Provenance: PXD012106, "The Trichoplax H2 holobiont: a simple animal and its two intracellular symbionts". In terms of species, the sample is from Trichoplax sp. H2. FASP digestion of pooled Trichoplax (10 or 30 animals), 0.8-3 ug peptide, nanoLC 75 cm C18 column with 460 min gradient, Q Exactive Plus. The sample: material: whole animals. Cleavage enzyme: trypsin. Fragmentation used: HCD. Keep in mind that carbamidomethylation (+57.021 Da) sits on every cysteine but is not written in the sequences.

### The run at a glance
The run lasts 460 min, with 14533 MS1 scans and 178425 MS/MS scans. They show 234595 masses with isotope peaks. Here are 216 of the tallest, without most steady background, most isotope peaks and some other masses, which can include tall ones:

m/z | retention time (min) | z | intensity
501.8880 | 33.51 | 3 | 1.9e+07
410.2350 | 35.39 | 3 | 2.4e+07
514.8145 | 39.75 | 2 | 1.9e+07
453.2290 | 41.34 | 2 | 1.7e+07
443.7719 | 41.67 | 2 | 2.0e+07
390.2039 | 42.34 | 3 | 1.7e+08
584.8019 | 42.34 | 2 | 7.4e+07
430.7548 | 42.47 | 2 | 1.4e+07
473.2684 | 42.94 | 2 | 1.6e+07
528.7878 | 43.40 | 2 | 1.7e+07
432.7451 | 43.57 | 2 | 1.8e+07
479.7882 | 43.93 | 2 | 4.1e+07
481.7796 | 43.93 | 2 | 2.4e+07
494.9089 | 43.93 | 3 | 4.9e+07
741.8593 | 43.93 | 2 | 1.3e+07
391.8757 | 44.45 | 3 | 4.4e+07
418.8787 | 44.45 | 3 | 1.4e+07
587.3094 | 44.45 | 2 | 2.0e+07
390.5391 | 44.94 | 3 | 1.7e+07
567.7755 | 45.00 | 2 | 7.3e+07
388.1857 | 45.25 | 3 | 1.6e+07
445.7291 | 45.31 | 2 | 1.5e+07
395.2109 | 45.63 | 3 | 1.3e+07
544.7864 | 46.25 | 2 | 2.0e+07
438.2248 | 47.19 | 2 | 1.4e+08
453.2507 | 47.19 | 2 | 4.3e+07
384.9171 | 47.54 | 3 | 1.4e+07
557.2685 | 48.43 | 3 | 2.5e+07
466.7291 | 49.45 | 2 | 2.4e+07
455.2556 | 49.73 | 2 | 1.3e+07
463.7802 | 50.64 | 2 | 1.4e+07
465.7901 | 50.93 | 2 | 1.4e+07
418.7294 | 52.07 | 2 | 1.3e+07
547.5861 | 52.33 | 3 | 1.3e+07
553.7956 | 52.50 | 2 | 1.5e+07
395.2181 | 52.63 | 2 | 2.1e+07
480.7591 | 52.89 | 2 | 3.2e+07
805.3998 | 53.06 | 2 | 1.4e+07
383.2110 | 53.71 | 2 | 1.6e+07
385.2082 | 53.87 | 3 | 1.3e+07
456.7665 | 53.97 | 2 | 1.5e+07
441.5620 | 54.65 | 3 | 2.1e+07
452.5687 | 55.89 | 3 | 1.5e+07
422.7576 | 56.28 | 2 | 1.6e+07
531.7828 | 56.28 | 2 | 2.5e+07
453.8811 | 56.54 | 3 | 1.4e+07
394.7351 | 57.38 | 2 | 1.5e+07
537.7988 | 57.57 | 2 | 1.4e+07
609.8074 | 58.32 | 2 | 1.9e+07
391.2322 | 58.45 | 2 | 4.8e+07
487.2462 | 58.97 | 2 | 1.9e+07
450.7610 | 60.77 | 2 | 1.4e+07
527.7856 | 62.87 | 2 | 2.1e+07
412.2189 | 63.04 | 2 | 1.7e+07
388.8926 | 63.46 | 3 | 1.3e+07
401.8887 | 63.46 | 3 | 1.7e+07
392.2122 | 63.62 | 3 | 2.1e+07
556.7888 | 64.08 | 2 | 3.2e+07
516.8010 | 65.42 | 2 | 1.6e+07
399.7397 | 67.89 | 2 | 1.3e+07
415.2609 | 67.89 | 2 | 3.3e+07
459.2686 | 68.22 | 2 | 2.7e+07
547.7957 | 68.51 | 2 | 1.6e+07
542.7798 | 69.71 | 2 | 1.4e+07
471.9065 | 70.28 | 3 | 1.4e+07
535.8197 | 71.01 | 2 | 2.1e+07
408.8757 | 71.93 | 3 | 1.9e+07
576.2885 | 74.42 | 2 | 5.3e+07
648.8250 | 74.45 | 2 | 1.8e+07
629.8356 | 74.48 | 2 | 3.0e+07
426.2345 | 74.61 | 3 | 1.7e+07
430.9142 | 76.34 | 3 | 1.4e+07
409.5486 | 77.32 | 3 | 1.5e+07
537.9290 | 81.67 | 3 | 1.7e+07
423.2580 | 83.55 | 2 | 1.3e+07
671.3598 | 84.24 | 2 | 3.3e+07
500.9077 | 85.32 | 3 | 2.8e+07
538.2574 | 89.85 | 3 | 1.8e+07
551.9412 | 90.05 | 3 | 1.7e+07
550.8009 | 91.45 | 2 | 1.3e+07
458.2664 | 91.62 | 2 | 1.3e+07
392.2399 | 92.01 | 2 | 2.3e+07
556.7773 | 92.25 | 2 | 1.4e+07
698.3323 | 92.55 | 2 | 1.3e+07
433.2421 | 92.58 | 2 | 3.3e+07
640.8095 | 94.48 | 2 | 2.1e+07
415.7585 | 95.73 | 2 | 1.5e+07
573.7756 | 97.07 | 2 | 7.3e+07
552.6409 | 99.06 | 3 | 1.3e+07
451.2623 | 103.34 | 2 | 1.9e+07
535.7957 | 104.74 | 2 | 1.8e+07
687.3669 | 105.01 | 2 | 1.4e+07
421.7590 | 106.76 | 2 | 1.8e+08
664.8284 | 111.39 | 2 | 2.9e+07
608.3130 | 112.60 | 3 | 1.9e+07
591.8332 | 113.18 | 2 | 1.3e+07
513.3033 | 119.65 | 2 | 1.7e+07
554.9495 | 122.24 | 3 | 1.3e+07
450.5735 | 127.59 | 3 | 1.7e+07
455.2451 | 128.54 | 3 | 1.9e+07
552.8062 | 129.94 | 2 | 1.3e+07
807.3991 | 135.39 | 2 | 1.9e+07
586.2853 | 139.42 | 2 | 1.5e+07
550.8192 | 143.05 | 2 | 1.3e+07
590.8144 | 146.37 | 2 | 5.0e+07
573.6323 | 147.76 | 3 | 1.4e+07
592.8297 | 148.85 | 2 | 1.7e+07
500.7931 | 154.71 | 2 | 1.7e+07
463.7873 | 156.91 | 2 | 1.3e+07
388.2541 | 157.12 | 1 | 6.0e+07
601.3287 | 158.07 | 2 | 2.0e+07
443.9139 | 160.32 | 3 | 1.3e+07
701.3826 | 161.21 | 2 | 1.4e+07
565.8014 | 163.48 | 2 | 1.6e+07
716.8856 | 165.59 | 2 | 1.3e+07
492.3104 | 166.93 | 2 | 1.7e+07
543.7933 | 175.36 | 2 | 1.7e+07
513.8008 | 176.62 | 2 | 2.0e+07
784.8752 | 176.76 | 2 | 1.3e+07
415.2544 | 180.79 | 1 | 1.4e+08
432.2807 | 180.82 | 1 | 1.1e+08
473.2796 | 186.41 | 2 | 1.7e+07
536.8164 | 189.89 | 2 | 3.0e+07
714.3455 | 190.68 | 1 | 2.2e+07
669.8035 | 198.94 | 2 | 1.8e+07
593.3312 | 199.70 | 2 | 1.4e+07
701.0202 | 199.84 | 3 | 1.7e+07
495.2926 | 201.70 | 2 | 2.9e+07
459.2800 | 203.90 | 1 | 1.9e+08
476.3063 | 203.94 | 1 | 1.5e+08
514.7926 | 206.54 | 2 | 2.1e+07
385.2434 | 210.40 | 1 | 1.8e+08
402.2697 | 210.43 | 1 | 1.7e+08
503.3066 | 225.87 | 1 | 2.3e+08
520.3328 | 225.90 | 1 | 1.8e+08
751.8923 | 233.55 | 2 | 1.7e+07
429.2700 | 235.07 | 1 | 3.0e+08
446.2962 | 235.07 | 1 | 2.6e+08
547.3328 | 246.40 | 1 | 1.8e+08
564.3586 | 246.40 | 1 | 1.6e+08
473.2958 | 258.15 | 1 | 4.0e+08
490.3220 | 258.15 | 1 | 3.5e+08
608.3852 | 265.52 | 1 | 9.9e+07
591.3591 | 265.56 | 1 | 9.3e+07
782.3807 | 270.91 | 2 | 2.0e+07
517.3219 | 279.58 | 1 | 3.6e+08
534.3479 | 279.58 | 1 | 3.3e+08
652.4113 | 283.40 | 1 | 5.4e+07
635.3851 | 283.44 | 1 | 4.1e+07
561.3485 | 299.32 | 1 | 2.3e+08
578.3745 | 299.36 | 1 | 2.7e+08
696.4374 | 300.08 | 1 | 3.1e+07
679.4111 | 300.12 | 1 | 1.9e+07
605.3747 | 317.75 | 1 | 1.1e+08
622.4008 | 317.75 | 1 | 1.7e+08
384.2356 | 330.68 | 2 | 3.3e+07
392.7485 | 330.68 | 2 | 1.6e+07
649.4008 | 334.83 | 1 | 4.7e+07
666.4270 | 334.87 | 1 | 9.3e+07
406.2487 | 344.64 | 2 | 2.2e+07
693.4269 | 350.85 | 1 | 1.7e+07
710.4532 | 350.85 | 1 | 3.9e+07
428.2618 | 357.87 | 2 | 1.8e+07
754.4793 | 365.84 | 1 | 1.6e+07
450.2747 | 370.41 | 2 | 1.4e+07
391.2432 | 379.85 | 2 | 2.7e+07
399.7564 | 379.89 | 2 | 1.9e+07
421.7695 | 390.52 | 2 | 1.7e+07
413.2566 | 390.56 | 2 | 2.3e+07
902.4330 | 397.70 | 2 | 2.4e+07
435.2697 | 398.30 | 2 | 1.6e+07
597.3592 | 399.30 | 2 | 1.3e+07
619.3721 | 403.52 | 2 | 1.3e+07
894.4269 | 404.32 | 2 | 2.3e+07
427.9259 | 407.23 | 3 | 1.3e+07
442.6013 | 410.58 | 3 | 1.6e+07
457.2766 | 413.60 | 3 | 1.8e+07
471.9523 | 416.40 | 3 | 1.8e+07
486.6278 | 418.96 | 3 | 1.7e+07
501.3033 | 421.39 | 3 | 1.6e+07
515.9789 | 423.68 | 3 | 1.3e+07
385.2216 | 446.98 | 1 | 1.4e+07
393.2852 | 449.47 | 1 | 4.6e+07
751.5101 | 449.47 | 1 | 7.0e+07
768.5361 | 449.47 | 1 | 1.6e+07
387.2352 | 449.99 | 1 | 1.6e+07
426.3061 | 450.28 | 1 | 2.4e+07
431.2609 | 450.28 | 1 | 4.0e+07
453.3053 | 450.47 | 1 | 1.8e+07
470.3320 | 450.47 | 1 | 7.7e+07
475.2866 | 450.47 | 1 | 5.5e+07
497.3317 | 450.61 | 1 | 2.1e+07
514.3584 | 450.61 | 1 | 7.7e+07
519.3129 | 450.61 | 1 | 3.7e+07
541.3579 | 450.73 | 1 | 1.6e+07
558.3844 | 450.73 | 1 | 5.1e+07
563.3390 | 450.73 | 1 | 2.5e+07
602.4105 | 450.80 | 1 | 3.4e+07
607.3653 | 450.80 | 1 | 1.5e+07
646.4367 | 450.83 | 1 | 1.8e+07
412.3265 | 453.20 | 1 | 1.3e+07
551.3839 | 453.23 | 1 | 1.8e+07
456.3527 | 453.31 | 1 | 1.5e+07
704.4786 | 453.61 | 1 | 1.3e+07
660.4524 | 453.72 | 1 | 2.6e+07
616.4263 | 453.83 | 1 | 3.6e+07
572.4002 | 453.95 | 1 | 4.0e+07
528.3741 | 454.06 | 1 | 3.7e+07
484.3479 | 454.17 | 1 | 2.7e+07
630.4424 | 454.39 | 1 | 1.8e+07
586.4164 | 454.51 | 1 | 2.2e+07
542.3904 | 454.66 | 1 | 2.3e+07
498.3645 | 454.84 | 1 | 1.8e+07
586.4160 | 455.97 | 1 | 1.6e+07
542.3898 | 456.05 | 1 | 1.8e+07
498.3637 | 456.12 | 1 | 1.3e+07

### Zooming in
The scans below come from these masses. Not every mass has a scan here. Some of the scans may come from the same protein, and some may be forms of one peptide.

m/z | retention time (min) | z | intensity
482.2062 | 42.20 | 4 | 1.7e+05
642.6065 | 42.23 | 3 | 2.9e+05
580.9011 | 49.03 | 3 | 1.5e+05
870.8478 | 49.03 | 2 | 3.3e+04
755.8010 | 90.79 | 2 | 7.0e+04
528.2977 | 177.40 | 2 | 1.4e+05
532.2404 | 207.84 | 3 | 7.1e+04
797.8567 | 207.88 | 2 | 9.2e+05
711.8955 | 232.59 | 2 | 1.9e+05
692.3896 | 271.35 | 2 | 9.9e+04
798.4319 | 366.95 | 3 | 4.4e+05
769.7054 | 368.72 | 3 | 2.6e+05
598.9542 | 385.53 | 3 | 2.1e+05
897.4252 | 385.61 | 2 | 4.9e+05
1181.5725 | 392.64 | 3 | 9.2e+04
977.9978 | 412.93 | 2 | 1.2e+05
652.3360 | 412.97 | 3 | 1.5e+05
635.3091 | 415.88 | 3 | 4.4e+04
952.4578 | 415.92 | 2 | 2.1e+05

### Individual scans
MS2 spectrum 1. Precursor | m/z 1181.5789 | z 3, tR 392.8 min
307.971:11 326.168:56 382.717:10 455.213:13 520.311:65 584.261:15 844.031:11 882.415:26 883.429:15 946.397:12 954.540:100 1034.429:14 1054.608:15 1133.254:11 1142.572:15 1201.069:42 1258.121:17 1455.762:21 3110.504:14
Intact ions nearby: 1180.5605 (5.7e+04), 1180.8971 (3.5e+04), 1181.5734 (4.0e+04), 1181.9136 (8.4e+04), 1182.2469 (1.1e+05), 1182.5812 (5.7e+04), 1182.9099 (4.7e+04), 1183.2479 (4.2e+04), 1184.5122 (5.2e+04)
Marked peaks: y(4) = 520.311, y(8) = 954.540, y(12) = 1455.762, y(22)(2+) = 1201.069, b(10) = 1142.572, int. PLD = 326.168, int. PLDE = 455.213
Proposed peptide: FLPLDEEANLPSGSTDMGNVSWEVPSIHPLYK, probability 60%
From: Peptidase M20 domain-containing protein 2 (TRIADDRAFT_18544, B3RLE4, Trichoplax adhaerens), if the peptide is right

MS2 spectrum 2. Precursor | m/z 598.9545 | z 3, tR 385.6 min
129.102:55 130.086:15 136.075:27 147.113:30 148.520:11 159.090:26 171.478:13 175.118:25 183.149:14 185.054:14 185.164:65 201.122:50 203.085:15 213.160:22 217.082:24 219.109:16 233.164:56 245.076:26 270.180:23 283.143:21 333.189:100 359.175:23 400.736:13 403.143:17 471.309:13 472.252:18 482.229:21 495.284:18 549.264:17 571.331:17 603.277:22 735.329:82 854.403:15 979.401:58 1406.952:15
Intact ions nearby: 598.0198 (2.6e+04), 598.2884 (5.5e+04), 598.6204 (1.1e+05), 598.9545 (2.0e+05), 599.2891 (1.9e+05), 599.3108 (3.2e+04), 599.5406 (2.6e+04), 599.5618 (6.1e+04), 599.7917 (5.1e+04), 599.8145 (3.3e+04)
Marked peaks: y(1) = 147.113, y(2) = 333.189, y(4) = 549.264, y(6) = 735.329, y(8) = 979.401, b(2) = 213.160, b(3) = 270.180, b(6) = 571.331, y(1)-H2O = 129.102, y(1)-NH3 = 130.086, a(2) = 185.164, int. MA = 203.085, int. TD = 217.082, int. DE = 245.076, int. GVMA = 359.175, int. GETD = 403.143, W immonium = 159.090
Proposed peptide: VLGVMAMIDEGETDWK selected as M+1, probability 99%
From: Inorganic pyrophosphatase (TRIADDRAFT_63891, B3RW07, Trichoplax adhaerens)

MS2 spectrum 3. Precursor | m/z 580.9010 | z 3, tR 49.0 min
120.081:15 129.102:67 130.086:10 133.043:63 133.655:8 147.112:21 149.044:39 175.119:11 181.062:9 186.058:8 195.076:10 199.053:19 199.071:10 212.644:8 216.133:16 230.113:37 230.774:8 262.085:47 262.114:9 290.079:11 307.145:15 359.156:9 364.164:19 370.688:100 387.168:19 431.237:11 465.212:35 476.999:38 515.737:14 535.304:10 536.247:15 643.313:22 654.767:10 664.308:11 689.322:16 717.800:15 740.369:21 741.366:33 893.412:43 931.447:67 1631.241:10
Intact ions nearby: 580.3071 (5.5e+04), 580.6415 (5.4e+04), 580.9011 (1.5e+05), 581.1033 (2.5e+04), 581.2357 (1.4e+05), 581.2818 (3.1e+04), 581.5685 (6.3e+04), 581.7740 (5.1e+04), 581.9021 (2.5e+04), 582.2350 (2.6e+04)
Marked peaks: y(1) = 147.112, y(2) = 307.145, y(3) = 364.164, y(4) = 465.212, y(5) = 536.247, y(6) = 664.308, y(9) = 893.412, y(10)(2+) = 515.737, b(2) = 290.079, y(1)-H2O = 129.102, y(1)-NH3 = 130.086, y(13)-NH3(2+) = 717.800, a(1) = 133.043, a(2) = 262.085, int. SAA = 230.113, F immonium = 120.081
Proposed peptide: CENCFHSAAQATGCK, probability 99%
From: Peptidase M20 domain-containing protein 2 (TRIADDRAFT_18544, B3RLE4, Trichoplax adhaerens)

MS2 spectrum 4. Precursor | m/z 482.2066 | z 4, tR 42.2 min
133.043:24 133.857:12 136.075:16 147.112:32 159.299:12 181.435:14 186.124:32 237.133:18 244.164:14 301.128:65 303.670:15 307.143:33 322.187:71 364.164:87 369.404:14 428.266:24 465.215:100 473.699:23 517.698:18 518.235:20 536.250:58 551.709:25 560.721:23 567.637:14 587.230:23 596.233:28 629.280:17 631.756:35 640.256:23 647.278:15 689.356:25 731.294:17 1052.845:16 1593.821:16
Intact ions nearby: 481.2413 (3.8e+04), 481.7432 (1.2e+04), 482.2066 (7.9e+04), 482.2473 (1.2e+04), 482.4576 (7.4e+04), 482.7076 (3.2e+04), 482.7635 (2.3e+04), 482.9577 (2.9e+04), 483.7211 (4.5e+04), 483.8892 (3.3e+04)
Against scan 3, the neutral mass is about 185.12 Da heavier. Shared peaks include that scan's y(1), y(2), y(3), y(4) and y(5).
Marked peaks: y(1) = 147.112, y(2) = 307.143, y(3) = 364.164, y(4) = 465.215, y(5) = 536.250, b(2) = 186.124, b(9)(2+) = 560.721, b(10)(2+) = 596.233, b(11)(2+) = 631.756, b(13)(2+) = 731.294, y(5)-H2O = 518.235, y(6)-NH3 = 647.278, b(9)-H2O(2+) = 551.709, b(10)-H2O(2+) = 587.230, C(cam) immonium = 133.043
Proposed peptide: GKCENCFHSAAQATGCK, probability 99%
From: Peptidase M20 domain-containing protein 2 (TRIADDRAFT_18544, B3RLE4, Trichoplax adhaerens)

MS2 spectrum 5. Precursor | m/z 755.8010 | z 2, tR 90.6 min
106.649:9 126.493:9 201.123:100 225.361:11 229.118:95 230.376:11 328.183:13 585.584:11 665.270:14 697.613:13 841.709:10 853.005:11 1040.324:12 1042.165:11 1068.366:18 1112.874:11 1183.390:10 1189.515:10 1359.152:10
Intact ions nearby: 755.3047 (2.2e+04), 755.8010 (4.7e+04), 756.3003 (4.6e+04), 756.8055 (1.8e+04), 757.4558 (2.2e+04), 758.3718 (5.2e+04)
Marked peaks: y(6) = 665.270, y(10) = 1068.366, y(11) = 1183.390, b(2) = 229.118, b(3) = 328.183, a(2) = 201.123
Proposed peptide: DLVN[Deamidated]GACDDGGM[Oxidation]NR, probability 55%
From: Inorganic pyrophosphatase (TRIADDRAFT_63891, B3RW07, Trichoplax adhaerens), if the peptide is right

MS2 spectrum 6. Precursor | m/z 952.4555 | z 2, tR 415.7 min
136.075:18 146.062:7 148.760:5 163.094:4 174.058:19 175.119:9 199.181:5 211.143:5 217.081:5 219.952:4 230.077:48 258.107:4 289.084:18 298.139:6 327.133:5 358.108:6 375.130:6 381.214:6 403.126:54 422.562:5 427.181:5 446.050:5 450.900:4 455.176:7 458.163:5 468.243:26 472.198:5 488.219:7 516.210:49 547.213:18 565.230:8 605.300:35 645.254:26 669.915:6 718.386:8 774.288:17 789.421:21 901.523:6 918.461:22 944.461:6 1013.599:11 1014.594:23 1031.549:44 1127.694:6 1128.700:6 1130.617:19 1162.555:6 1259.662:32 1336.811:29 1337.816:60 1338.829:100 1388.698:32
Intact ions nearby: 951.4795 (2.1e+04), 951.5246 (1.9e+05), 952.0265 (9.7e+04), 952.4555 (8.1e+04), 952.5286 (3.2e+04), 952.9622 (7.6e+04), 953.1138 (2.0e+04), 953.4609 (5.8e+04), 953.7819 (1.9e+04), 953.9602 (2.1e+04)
Marked peaks: y(3) = 381.214, y(4) = 468.243, y(5) = 605.300, y(6) = 718.386, y(7) = 789.421, y(8) = 918.461, y(9) = 1031.549, y(10) = 1130.617, y(11) = 1259.662, y(12) = 1388.698, b(1) = 174.058, b(2) = 289.084, b(3) = 403.126, b(4) = 516.210, b(5) = 645.254, b(6) = 774.288, a(1) = 146.062, a(3) = 375.130, a(4) = 488.219, int. DN = 230.077
Proposed peptide: [Acetyl]-MDNLEEVLEALHSFSK, probability 99%
From: Serine/threonine-protein phosphatase 4 regulatory subunit 2 (TRIADDRAFT_55408, B3RUT7, Trichoplax adhaerens)

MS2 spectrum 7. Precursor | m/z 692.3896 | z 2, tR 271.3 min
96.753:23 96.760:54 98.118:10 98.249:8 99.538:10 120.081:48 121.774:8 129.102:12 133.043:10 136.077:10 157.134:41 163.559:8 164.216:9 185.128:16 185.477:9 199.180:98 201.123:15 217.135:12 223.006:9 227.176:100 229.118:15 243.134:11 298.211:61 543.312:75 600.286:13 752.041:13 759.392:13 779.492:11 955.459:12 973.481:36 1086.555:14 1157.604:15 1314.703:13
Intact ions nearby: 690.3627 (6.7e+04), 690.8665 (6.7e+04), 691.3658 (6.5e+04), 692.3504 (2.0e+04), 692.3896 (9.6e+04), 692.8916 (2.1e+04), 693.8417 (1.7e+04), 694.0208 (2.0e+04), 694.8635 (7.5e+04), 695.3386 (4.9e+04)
Marked peaks: y(5) = 543.312, y(7) = 759.392, y(9) = 973.481, y(10) = 1086.555, y(11) = 1157.604, b(2) = 227.176, b(3) = 298.211, y(1)-H2O = 129.102, y(9)-H2O = 955.459, a(2) = 199.180, int. LA-CO = 157.134, int. LA = 185.128, int. VT = 201.123, int. ID = 229.118
Proposed peptide: ILAIDVTDPLADK, probability 90%
From: Inorganic pyrophosphatase (TRIADDRAFT_63891, B3RW07, Trichoplax adhaerens)

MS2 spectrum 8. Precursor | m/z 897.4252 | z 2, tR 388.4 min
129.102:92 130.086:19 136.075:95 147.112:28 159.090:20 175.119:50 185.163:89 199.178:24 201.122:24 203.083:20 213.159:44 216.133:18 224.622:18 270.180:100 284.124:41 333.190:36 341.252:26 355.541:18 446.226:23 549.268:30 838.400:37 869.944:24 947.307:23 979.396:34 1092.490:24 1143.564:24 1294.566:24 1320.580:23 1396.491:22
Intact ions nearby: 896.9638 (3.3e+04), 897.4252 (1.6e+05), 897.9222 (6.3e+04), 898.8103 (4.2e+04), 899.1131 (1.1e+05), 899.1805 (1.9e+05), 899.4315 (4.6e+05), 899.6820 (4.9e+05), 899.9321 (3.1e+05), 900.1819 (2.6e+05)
Marked peaks: y(1) = 147.112, y(2) = 333.190, y(4) = 549.268, y(8) = 979.396, y(9) = 1092.490, y(11) = 1294.566, b(2) = 213.159, b(3) = 270.180, y(1)-H2O = 129.102, y(1)-NH3 = 130.086, a(2) = 185.163, int. MA = 203.083, W immonium = 159.090
Proposed peptide: VLGVMAMIDEGETDWK, probability 99%
From: Inorganic pyrophosphatase (TRIADDRAFT_63891, B3RW07, Trichoplax adhaerens)

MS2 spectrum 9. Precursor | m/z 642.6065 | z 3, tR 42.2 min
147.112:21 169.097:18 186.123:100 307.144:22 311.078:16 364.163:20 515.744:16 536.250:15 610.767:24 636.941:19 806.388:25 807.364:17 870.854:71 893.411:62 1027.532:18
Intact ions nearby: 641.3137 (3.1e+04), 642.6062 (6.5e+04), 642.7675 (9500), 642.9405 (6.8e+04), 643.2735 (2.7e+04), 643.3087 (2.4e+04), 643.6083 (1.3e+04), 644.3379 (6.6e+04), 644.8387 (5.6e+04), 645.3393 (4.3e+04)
The same neutral mass as scan 4, at another charge and at about the same time. The peaks in common include that scan's b(2), y(1), y(2), y(3) and y(5).
Marked peaks: y(1) = 147.112, y(2) = 307.144, y(3) = 364.163, y(5) = 536.250, y(8) = 806.388, y(9) = 893.411, y(10)(2+) = 515.744, y(15)(2+) = 870.854, b(2) = 186.123, b(2)-NH3 = 169.097, prec-NH3(3+) = 636.941
Proposed peptide: GKCENCFHSAAQATGCK, probability 99%
From: Peptidase M20 domain-containing protein 2 (TRIADDRAFT_18544, B3RLE4, Trichoplax adhaerens)

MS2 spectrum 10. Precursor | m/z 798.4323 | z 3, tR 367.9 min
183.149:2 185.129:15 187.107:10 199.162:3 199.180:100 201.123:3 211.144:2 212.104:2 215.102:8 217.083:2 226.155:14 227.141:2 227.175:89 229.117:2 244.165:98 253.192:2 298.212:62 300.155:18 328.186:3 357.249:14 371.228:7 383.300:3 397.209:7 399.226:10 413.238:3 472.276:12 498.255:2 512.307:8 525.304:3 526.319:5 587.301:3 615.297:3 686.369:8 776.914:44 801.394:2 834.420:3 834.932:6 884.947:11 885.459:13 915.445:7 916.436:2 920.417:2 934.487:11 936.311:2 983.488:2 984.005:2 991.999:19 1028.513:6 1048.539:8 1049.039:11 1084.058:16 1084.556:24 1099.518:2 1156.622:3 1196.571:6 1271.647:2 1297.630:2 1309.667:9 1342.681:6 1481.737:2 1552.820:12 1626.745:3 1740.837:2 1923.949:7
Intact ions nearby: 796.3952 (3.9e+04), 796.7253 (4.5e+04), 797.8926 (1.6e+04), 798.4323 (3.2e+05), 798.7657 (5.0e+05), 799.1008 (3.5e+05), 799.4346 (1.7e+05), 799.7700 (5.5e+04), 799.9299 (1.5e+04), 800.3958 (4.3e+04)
Relative to scan 7, the neutral mass is about 1009.51 Da heavier. Recurring here: that scan's b(2) and b(3). Shifted by that mass: scan 7's y(5) to 1552.820 (y(14) here).
Marked peaks: y(2) = 244.165, y(3) = 357.249, y(4) = 472.276, y(5) = 587.301, y(6) = 686.369, y(7) = 801.394, y(8) = 915.445, y(10) = 1156.622, y(11) = 1271.647, y(12) = 1342.681, y(14) = 1552.820, y(14)(2+) = 776.914, y(15)(2+) = 834.420, y(16)(2+) = 884.947, y(17)(2+) = 934.487, y(18)(2+) = 991.999, y(19)(2+) = 1048.539, y(20)(2+) = 1084.058, b(2) = 227.175, b(3) = 298.212, b(5) = 526.319, y(2)-H2O = 226.155, y(2)-NH3 = 227.141, y(18)-NH3(2+) = 983.488, a(2) = 199.180, int. PL-CO = 183.149, int. LA = 185.129, int. DV-CO = 187.107, int. VT = 201.123, int. PL = 211.144, int. DV = 215.102, int. TD = 217.083, int. ID = 229.117, int. AID = 300.155, int. IDV = 328.186, int. DPLA = 397.209, int. AIDV = 399.226, int. LAID = 413.238, int. PLADK = 525.304, y(19)(2+) 13C = 1049.039, y(20)(2+) 13C = 1084.556
Proposed peptide: ILAIDVTDPLADKINDVDDIPK, probability 99%
From: Inorganic pyrophosphatase (TRIADDRAFT_63891, B3RW07, Trichoplax adhaerens)

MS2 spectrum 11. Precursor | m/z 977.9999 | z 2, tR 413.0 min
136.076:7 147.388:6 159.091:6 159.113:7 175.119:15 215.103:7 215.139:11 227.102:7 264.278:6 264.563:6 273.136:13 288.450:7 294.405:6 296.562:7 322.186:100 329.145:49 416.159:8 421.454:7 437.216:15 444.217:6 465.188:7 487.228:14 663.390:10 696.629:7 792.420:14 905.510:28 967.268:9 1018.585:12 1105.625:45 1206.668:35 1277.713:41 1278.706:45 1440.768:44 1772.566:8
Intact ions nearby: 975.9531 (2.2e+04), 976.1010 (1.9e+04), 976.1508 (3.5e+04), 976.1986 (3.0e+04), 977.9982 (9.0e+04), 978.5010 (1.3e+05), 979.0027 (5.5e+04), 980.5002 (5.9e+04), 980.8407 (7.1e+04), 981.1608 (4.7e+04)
Marked peaks: y(1) = 175.119, y(2) = 322.186, y(3) = 437.216, y(5) = 663.390, y(6) = 792.420, y(7) = 905.510, y(8) = 1018.585, y(9) = 1105.625, y(10) = 1206.668, y(11) = 1277.713, y(12) = 1440.768, b(2) = 215.103, b(3) = 329.145, int. DNW = 416.159, Y immonium = 136.076, W immonium = 159.091, y(11) 13C = 1278.706
Proposed peptide: VDNWYATSLIELIDFR, probability 99%
From: Protein-serine/threonine kinase (TRIADDRAFT_20860, B3RPM0, Trichoplax adhaerens)

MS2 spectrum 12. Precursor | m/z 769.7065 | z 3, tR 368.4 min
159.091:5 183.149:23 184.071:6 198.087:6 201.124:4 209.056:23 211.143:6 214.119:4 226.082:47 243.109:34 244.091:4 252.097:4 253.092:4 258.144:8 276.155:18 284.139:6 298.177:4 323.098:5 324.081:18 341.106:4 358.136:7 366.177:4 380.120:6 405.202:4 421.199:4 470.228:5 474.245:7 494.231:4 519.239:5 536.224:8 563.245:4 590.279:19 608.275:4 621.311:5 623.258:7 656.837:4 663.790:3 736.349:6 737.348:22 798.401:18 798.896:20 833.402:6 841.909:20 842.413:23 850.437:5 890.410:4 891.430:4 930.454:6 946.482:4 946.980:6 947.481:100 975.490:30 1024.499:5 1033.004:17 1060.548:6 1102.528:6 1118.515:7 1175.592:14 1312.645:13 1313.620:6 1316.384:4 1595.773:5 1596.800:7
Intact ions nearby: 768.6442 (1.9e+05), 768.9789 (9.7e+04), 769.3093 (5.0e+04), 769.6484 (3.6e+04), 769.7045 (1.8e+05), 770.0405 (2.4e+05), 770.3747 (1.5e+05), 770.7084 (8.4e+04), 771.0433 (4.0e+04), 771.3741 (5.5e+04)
Marked peaks: y(2) = 276.155, y(3) = 405.202, y(4) = 519.239, y(5) = 590.279, y(6) = 737.348, y(7) = 850.437, y(8) = 947.481, y(8)(2+) = 474.245, y(10) = 1175.592, y(11) = 1312.645, y(11)(2+) = 656.837, y(13) = 1595.773, y(13)(2+) = 798.401, y(14)(2+) = 841.909, y(16)(2+) = 946.980, y(17)(2+) = 975.490, y(18)(2+) = 1033.004, b(2) = 243.109, b(3) = 358.136, y(2)-H2O = 258.144, y(7)-NH3 = 833.402, y(8)-NH3 = 930.454, y(18)-NH3(2+) = 1024.499, b(2)-NH3 = 226.082, b(3)-NH3 = 341.106, b(6)-NH3 = 608.275, int. PI-CO = 183.149, int. IS = 201.124, int. PI = 211.143, int. QD = 244.091, int. HD = 253.092, int. PW = 284.139, int. PIS = 298.177, int. HDI = 366.177, int. PWH = 421.199, int. PWHD = 536.224, W immonium = 159.091, y(13)(2+) 13C = 798.896, y(14)(2+) 13C = 842.413
Proposed peptide: NQDGPISPWHDIPLFANEEK, probability 99%
From: Inorganic pyrophosphatase (TRIADDRAFT_63891, B3RW07, Trichoplax adhaerens)

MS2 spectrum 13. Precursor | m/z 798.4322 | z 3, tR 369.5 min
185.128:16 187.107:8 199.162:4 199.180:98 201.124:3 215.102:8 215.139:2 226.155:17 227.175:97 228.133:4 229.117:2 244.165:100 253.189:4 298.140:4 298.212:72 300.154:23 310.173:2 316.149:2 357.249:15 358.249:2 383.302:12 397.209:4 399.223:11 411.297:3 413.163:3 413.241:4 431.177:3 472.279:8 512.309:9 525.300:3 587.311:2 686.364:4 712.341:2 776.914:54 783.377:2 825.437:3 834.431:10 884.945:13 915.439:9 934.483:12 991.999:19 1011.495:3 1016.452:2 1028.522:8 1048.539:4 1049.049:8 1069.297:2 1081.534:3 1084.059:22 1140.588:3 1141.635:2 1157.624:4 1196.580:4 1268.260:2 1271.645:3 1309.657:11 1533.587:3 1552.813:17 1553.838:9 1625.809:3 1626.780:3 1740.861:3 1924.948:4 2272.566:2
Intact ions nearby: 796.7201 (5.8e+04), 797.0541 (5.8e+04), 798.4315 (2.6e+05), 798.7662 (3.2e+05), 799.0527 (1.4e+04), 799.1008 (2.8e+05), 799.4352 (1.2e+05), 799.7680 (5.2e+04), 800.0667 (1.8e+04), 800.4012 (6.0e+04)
The same precursor as scan 10, but 2 min later. Recurring here: that scan's y(14), y(14)(2+), y(15)(2+), y(16)(2+), y(17)(2+), y(18)(2+), y(19)(2+) and y(20)(2+).
Marked peaks: y(2) = 244.165, y(3) = 357.249, y(4) = 472.279, y(6) = 686.364, y(8) = 915.439, y(9) = 1028.522, y(11) = 1271.645, y(14) = 1552.813, y(14)(2+) = 776.914, y(15)(2+) = 834.431, y(16)(2+) = 884.945, y(17)(2+) = 934.483, y(18)(2+) = 991.999, y(19)(2+) = 1048.539, y(20)(2+) = 1084.059, b(2) = 227.175, b(3) = 298.212, b(4) = 411.297, y(2)-H2O = 226.155, y(9)-NH3 = 1011.495, a(2) = 199.180, a(4) = 383.302, int. LA = 185.128, int. DV-CO = 187.107, int. VT = 201.124, int. DV = 215.102, int. IN = 228.133, int. ID = 229.117, int. DVT-H2O = 298.140, int. AID = 300.154, int. DVT = 316.149, int. DPLA = 397.209, int. AIDV = 399.223, int. LAID = 413.241, int. DVTD = 431.177, int. PLADK = 525.300, y(19)(2+) 13C = 1049.049
Proposed peptide: ILAIDVTDPLADKINDVDDIPK, probability 99%
From: Inorganic pyrophosphatase (TRIADDRAFT_63891, B3RW07, Trichoplax adhaerens)

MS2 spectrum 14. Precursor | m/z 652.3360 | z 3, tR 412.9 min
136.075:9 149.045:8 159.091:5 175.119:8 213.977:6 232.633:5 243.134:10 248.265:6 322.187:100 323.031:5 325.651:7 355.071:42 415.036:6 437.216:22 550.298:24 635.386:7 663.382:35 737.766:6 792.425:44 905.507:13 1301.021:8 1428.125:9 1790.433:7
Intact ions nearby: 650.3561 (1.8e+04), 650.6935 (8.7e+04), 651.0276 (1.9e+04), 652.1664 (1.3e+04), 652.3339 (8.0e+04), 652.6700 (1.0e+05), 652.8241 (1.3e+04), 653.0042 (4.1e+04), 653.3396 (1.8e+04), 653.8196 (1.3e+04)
Same neutral mass as scan 11, in a different charge state and at about the same time. Shared peaks include scan 11's y(1), y(2), y(3), y(5), y(6) and y(7).
Marked peaks: y(1) = 175.119, y(2) = 322.187, y(3) = 437.216, y(4) = 550.298, y(5) = 663.382, y(6) = 792.425, y(7) = 905.507, int. IE = 243.134, Y immonium = 136.075, W immonium = 159.091
Proposed peptide: VDNWYATSLIELIDFR, probability 90%
From: Protein-serine/threonine kinase (TRIADDRAFT_20860, B3RPM0, Trichoplax adhaerens)

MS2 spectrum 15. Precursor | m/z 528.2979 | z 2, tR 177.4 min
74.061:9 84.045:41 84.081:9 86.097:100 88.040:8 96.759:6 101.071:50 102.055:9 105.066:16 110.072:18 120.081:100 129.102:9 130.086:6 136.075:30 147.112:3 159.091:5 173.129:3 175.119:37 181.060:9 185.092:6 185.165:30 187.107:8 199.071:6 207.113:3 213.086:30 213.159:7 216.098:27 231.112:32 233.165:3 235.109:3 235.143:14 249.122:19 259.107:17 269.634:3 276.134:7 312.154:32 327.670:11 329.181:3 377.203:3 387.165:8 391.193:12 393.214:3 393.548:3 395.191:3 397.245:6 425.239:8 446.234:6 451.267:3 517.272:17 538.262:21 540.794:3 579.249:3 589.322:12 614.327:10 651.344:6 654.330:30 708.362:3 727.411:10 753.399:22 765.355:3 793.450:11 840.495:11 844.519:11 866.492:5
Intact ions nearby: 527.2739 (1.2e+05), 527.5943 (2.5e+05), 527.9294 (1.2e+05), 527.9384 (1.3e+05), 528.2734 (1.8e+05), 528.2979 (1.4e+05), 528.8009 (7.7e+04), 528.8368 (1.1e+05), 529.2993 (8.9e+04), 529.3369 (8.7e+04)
Marked peaks: y(1) = 175.119, y(3) = 451.267, y(4) = 614.327, y(5) = 727.411, y(6) = 840.495, b(2) = 216.098, b(3) = 329.181, b(2)-NH3 = 199.071, b(3)-NH3 = 312.154, b(4)-NH3 = 425.239, Q-NH3 immonium = 84.045, L/I immonium = 86.097, Q immonium = 101.071, Y immonium = 136.075
Proposed peptide: SQLIYYIR, probability 99%
From: Peptidase M20 domain-containing protein 2 (TRIADDRAFT_18544, B3RLE4, Trichoplax adhaerens)
Apparently also in the isolation window: EFQPDVIVHAAAER, 3+, precursor 527.94. Ions: y(4) = 446.234, y(5) = 517.272, y(6) = 654.330, y(7) = 753.399

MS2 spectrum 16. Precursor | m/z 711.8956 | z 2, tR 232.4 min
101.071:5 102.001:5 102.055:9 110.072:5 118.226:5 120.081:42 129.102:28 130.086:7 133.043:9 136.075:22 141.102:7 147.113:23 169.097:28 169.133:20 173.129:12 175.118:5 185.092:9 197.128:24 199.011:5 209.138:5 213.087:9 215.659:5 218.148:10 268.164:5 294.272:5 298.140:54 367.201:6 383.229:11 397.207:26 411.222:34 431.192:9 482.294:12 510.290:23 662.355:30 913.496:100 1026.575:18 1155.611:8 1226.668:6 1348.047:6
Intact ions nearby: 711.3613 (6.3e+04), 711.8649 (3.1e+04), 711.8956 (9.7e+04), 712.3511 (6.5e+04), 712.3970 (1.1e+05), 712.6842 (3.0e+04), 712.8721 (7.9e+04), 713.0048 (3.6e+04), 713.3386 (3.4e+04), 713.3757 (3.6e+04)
Marked peaks: y(1) = 147.113, y(2) = 218.148, y(8) = 913.496, y(9) = 1026.575, y(10) = 1155.611, y(11) = 1226.668, y(12)(2+) = 662.355, b(2) = 197.128, b(3) = 268.164, b(4) = 397.207, b(5) = 510.290, y(1)-H2O = 129.102, y(1)-NH3 = 130.086, a(2) = 169.133, a(5) = 482.294, int. PA-CO = 141.102, int. PA = 169.097, int. PAE = 298.140, int. PAEL = 411.222, Q immonium = 101.071, E immonium = 102.055
Proposed peptide: VPAELPQLDLEAK, probability 99%
From: BRO1 domain-containing protein (TRIADDRAFT_19406, B3RJX9, Trichoplax adhaerens)

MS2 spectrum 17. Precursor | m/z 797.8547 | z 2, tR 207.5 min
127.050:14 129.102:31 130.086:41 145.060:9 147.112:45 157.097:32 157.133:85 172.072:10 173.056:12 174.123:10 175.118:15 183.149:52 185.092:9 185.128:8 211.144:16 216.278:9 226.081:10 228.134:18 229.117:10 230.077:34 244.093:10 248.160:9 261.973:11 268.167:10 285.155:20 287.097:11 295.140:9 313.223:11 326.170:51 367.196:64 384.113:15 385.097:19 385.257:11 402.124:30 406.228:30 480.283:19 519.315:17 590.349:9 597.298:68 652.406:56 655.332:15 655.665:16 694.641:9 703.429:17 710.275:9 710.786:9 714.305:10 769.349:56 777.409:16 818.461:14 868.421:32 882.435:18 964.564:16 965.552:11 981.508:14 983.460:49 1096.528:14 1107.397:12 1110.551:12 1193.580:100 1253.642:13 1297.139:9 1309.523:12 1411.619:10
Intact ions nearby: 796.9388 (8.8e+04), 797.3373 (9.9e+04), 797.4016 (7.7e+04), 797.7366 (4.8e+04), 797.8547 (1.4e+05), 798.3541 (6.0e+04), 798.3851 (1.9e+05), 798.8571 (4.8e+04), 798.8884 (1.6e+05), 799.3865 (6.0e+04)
Marked peaks: y(1) = 147.112, y(3) = 367.196, y(4) = 480.283, y(6) = 769.349, y(7) = 868.421, y(8) = 983.460, y(9) = 1096.528, y(10) = 1193.580, y(10)(2+) = 597.298, b(2) = 173.056, b(3) = 287.097, b(4) = 402.124, y(1)-H2O = 129.102, y(1)-NH3 = 130.086, b(4)-H2O = 384.113, b(4)-NH3 = 385.097, a(2) = 145.060, int. PL-CO = 183.149, int. PL = 211.144, int. LD = 229.117, int. DN = 230.077, int. DPL = 326.170, int. PLDVCE = 714.305
Proposed peptide: GDNDPLDVCEIGYK, probability 99%
From: Inorganic pyrophosphatase (TRIADDRAFT_63891, B3RW07, Trichoplax adhaerens)

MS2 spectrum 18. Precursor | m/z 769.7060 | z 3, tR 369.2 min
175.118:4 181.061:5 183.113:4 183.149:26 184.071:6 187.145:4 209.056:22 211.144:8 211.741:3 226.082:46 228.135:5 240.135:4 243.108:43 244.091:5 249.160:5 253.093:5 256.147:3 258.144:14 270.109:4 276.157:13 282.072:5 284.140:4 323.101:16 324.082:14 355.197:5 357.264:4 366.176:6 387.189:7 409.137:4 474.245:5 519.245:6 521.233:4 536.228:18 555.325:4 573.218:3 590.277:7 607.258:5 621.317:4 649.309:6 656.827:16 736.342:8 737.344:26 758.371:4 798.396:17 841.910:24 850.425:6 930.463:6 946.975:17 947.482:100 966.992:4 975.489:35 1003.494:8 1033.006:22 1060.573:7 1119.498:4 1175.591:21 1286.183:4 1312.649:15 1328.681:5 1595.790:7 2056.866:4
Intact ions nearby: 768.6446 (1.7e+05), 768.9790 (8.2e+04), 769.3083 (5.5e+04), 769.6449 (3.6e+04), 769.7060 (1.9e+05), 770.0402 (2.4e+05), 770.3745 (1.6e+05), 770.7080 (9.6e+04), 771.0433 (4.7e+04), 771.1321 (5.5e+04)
The same precursor as scan 12. Recurring here: that scan's y(11), y(11)(2+), y(13), y(13)(2+), y(14)(2+), y(16)(2+), y(17)(2+) and y(18)(2+).
Marked peaks: y(2) = 276.157, y(4) = 519.245, y(5) = 590.277, y(6) = 737.344, y(7) = 850.425, y(8) = 947.482, y(8)(2+) = 474.245, y(9) = 1060.573, y(10) = 1175.591, y(11) = 1312.649, y(11)(2+) = 656.827, y(13) = 1595.790, y(13)(2+) = 798.396, y(14)(2+) = 841.910, y(16)(2+) = 946.975, y(17)(2+) = 975.489, y(18)(2+) = 1033.006, b(2) = 243.108, y(2)-H2O = 258.144, y(3)-H2O = 387.189, y(8)-NH3 = 930.463, b(2)-NH3 = 226.082, int. PI-CO = 183.149, int. PI = 211.144, int. QD = 244.091, int. HD = 253.093, int. DGP = 270.109, int. PW = 284.140, int. GPIS = 355.197, int. HDI = 366.176, int. PWHD = 536.228, int. PWHDI = 649.309
Proposed peptide: NQDGPISPWHDIPLFANEEK, probability 99%
From: Inorganic pyrophosphatase (TRIADDRAFT_63891, B3RW07, Trichoplax adhaerens)

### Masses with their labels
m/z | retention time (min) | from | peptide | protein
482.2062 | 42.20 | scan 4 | GKCENCFHSAAQATGCK | Peptidase M20 domain-containing protein 2 (B3RLE4)
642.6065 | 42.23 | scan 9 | GKCENCFHSAAQATGCK | Peptidase M20 domain-containing protein 2 (B3RLE4)
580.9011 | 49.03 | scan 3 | CENCFHSAAQATGCK | Peptidase M20 domain-containing protein 2 (B3RLE4)
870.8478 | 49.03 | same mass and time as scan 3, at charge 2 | CENCFHSAAQATGCK | Peptidase M20 domain-containing protein 2 (B3RLE4)
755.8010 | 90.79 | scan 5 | DLVN[Deamidated]GACDDGGM[Oxidation]NR (uncertain) | Inorganic pyrophosphatase (B3RW07), if the peptide is right
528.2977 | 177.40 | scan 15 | SQLIYYIR | Peptidase M20 domain-containing protein 2 (B3RLE4)
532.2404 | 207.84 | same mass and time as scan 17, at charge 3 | GDNDPLDVCEIGYK | Inorganic pyrophosphatase (B3RW07)
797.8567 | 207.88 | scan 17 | GDNDPLDVCEIGYK | Inorganic pyrophosphatase (B3RW07)
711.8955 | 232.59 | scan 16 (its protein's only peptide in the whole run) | VPAELPQLDLEAK | BRO1 domain-containing protein (B3RJX9) (rests on one peptide)
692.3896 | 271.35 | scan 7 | ILAIDVTDPLADK | Inorganic pyrophosphatase (B3RW07)
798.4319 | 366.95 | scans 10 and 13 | ILAIDVTDPLADKINDVDDIPK | Inorganic pyrophosphatase (B3RW07)
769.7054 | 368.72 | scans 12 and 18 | NQDGPISPWHDIPLFANEEK | Inorganic pyrophosphatase (B3RW07)
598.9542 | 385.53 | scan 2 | VLGVMAMIDEGETDWK selected as M+1 | Inorganic pyrophosphatase (B3RW07)
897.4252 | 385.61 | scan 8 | VLGVMAMIDEGETDWK | Inorganic pyrophosphatase (B3RW07)
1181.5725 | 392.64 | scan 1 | FLPLDEEANLPSGSTDMGNVSWEVPSIHPLYK (uncertain) | Peptidase M20 domain-containing protein 2 (B3RLE4), if the peptide is right
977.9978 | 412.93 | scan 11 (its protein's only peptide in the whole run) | VDNWYATSLIELIDFR | Protein-serine/threonine kinase (B3RPM0) (rests on one peptide)
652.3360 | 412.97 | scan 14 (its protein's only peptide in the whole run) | VDNWYATSLIELIDFR | Protein-serine/threonine kinase (B3RPM0) (rests on one peptide)
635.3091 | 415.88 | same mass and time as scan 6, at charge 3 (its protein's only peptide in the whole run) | [Acetyl]-MDNLEEVLEALHSFSK | Serine/threonine-protein phosphatase 4 regulatory subunit 2 (B3RUT7) (rests on one peptide)
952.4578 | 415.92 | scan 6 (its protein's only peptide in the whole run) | [Acetyl]-MDNLEEVLEALHSFSK | Serine/threonine-protein phosphatase 4 regulatory subunit 2 (B3RUT7) (rests on one peptide)

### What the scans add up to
- Scans 2, 7, 8, 10, 12, 13, 17 and 18: 5 peptides of Inorganic pyrophosphatase (TRIADDRAFT_63891, B3RW07, Trichoplax adhaerens). These scans cover residues 56-75, 149-162 and 174-211 of its 319 residues. Scan 5 may belong here too.
- Scans 3, 4, 9 and 15: 3 peptides of Peptidase M20 domain-containing protein 2 (TRIADDRAFT_18544, B3RLE4, Trichoplax adhaerens). These scans cover residues 238-245 and 257-273 of its 401 residues. Scan 1 may belong here too.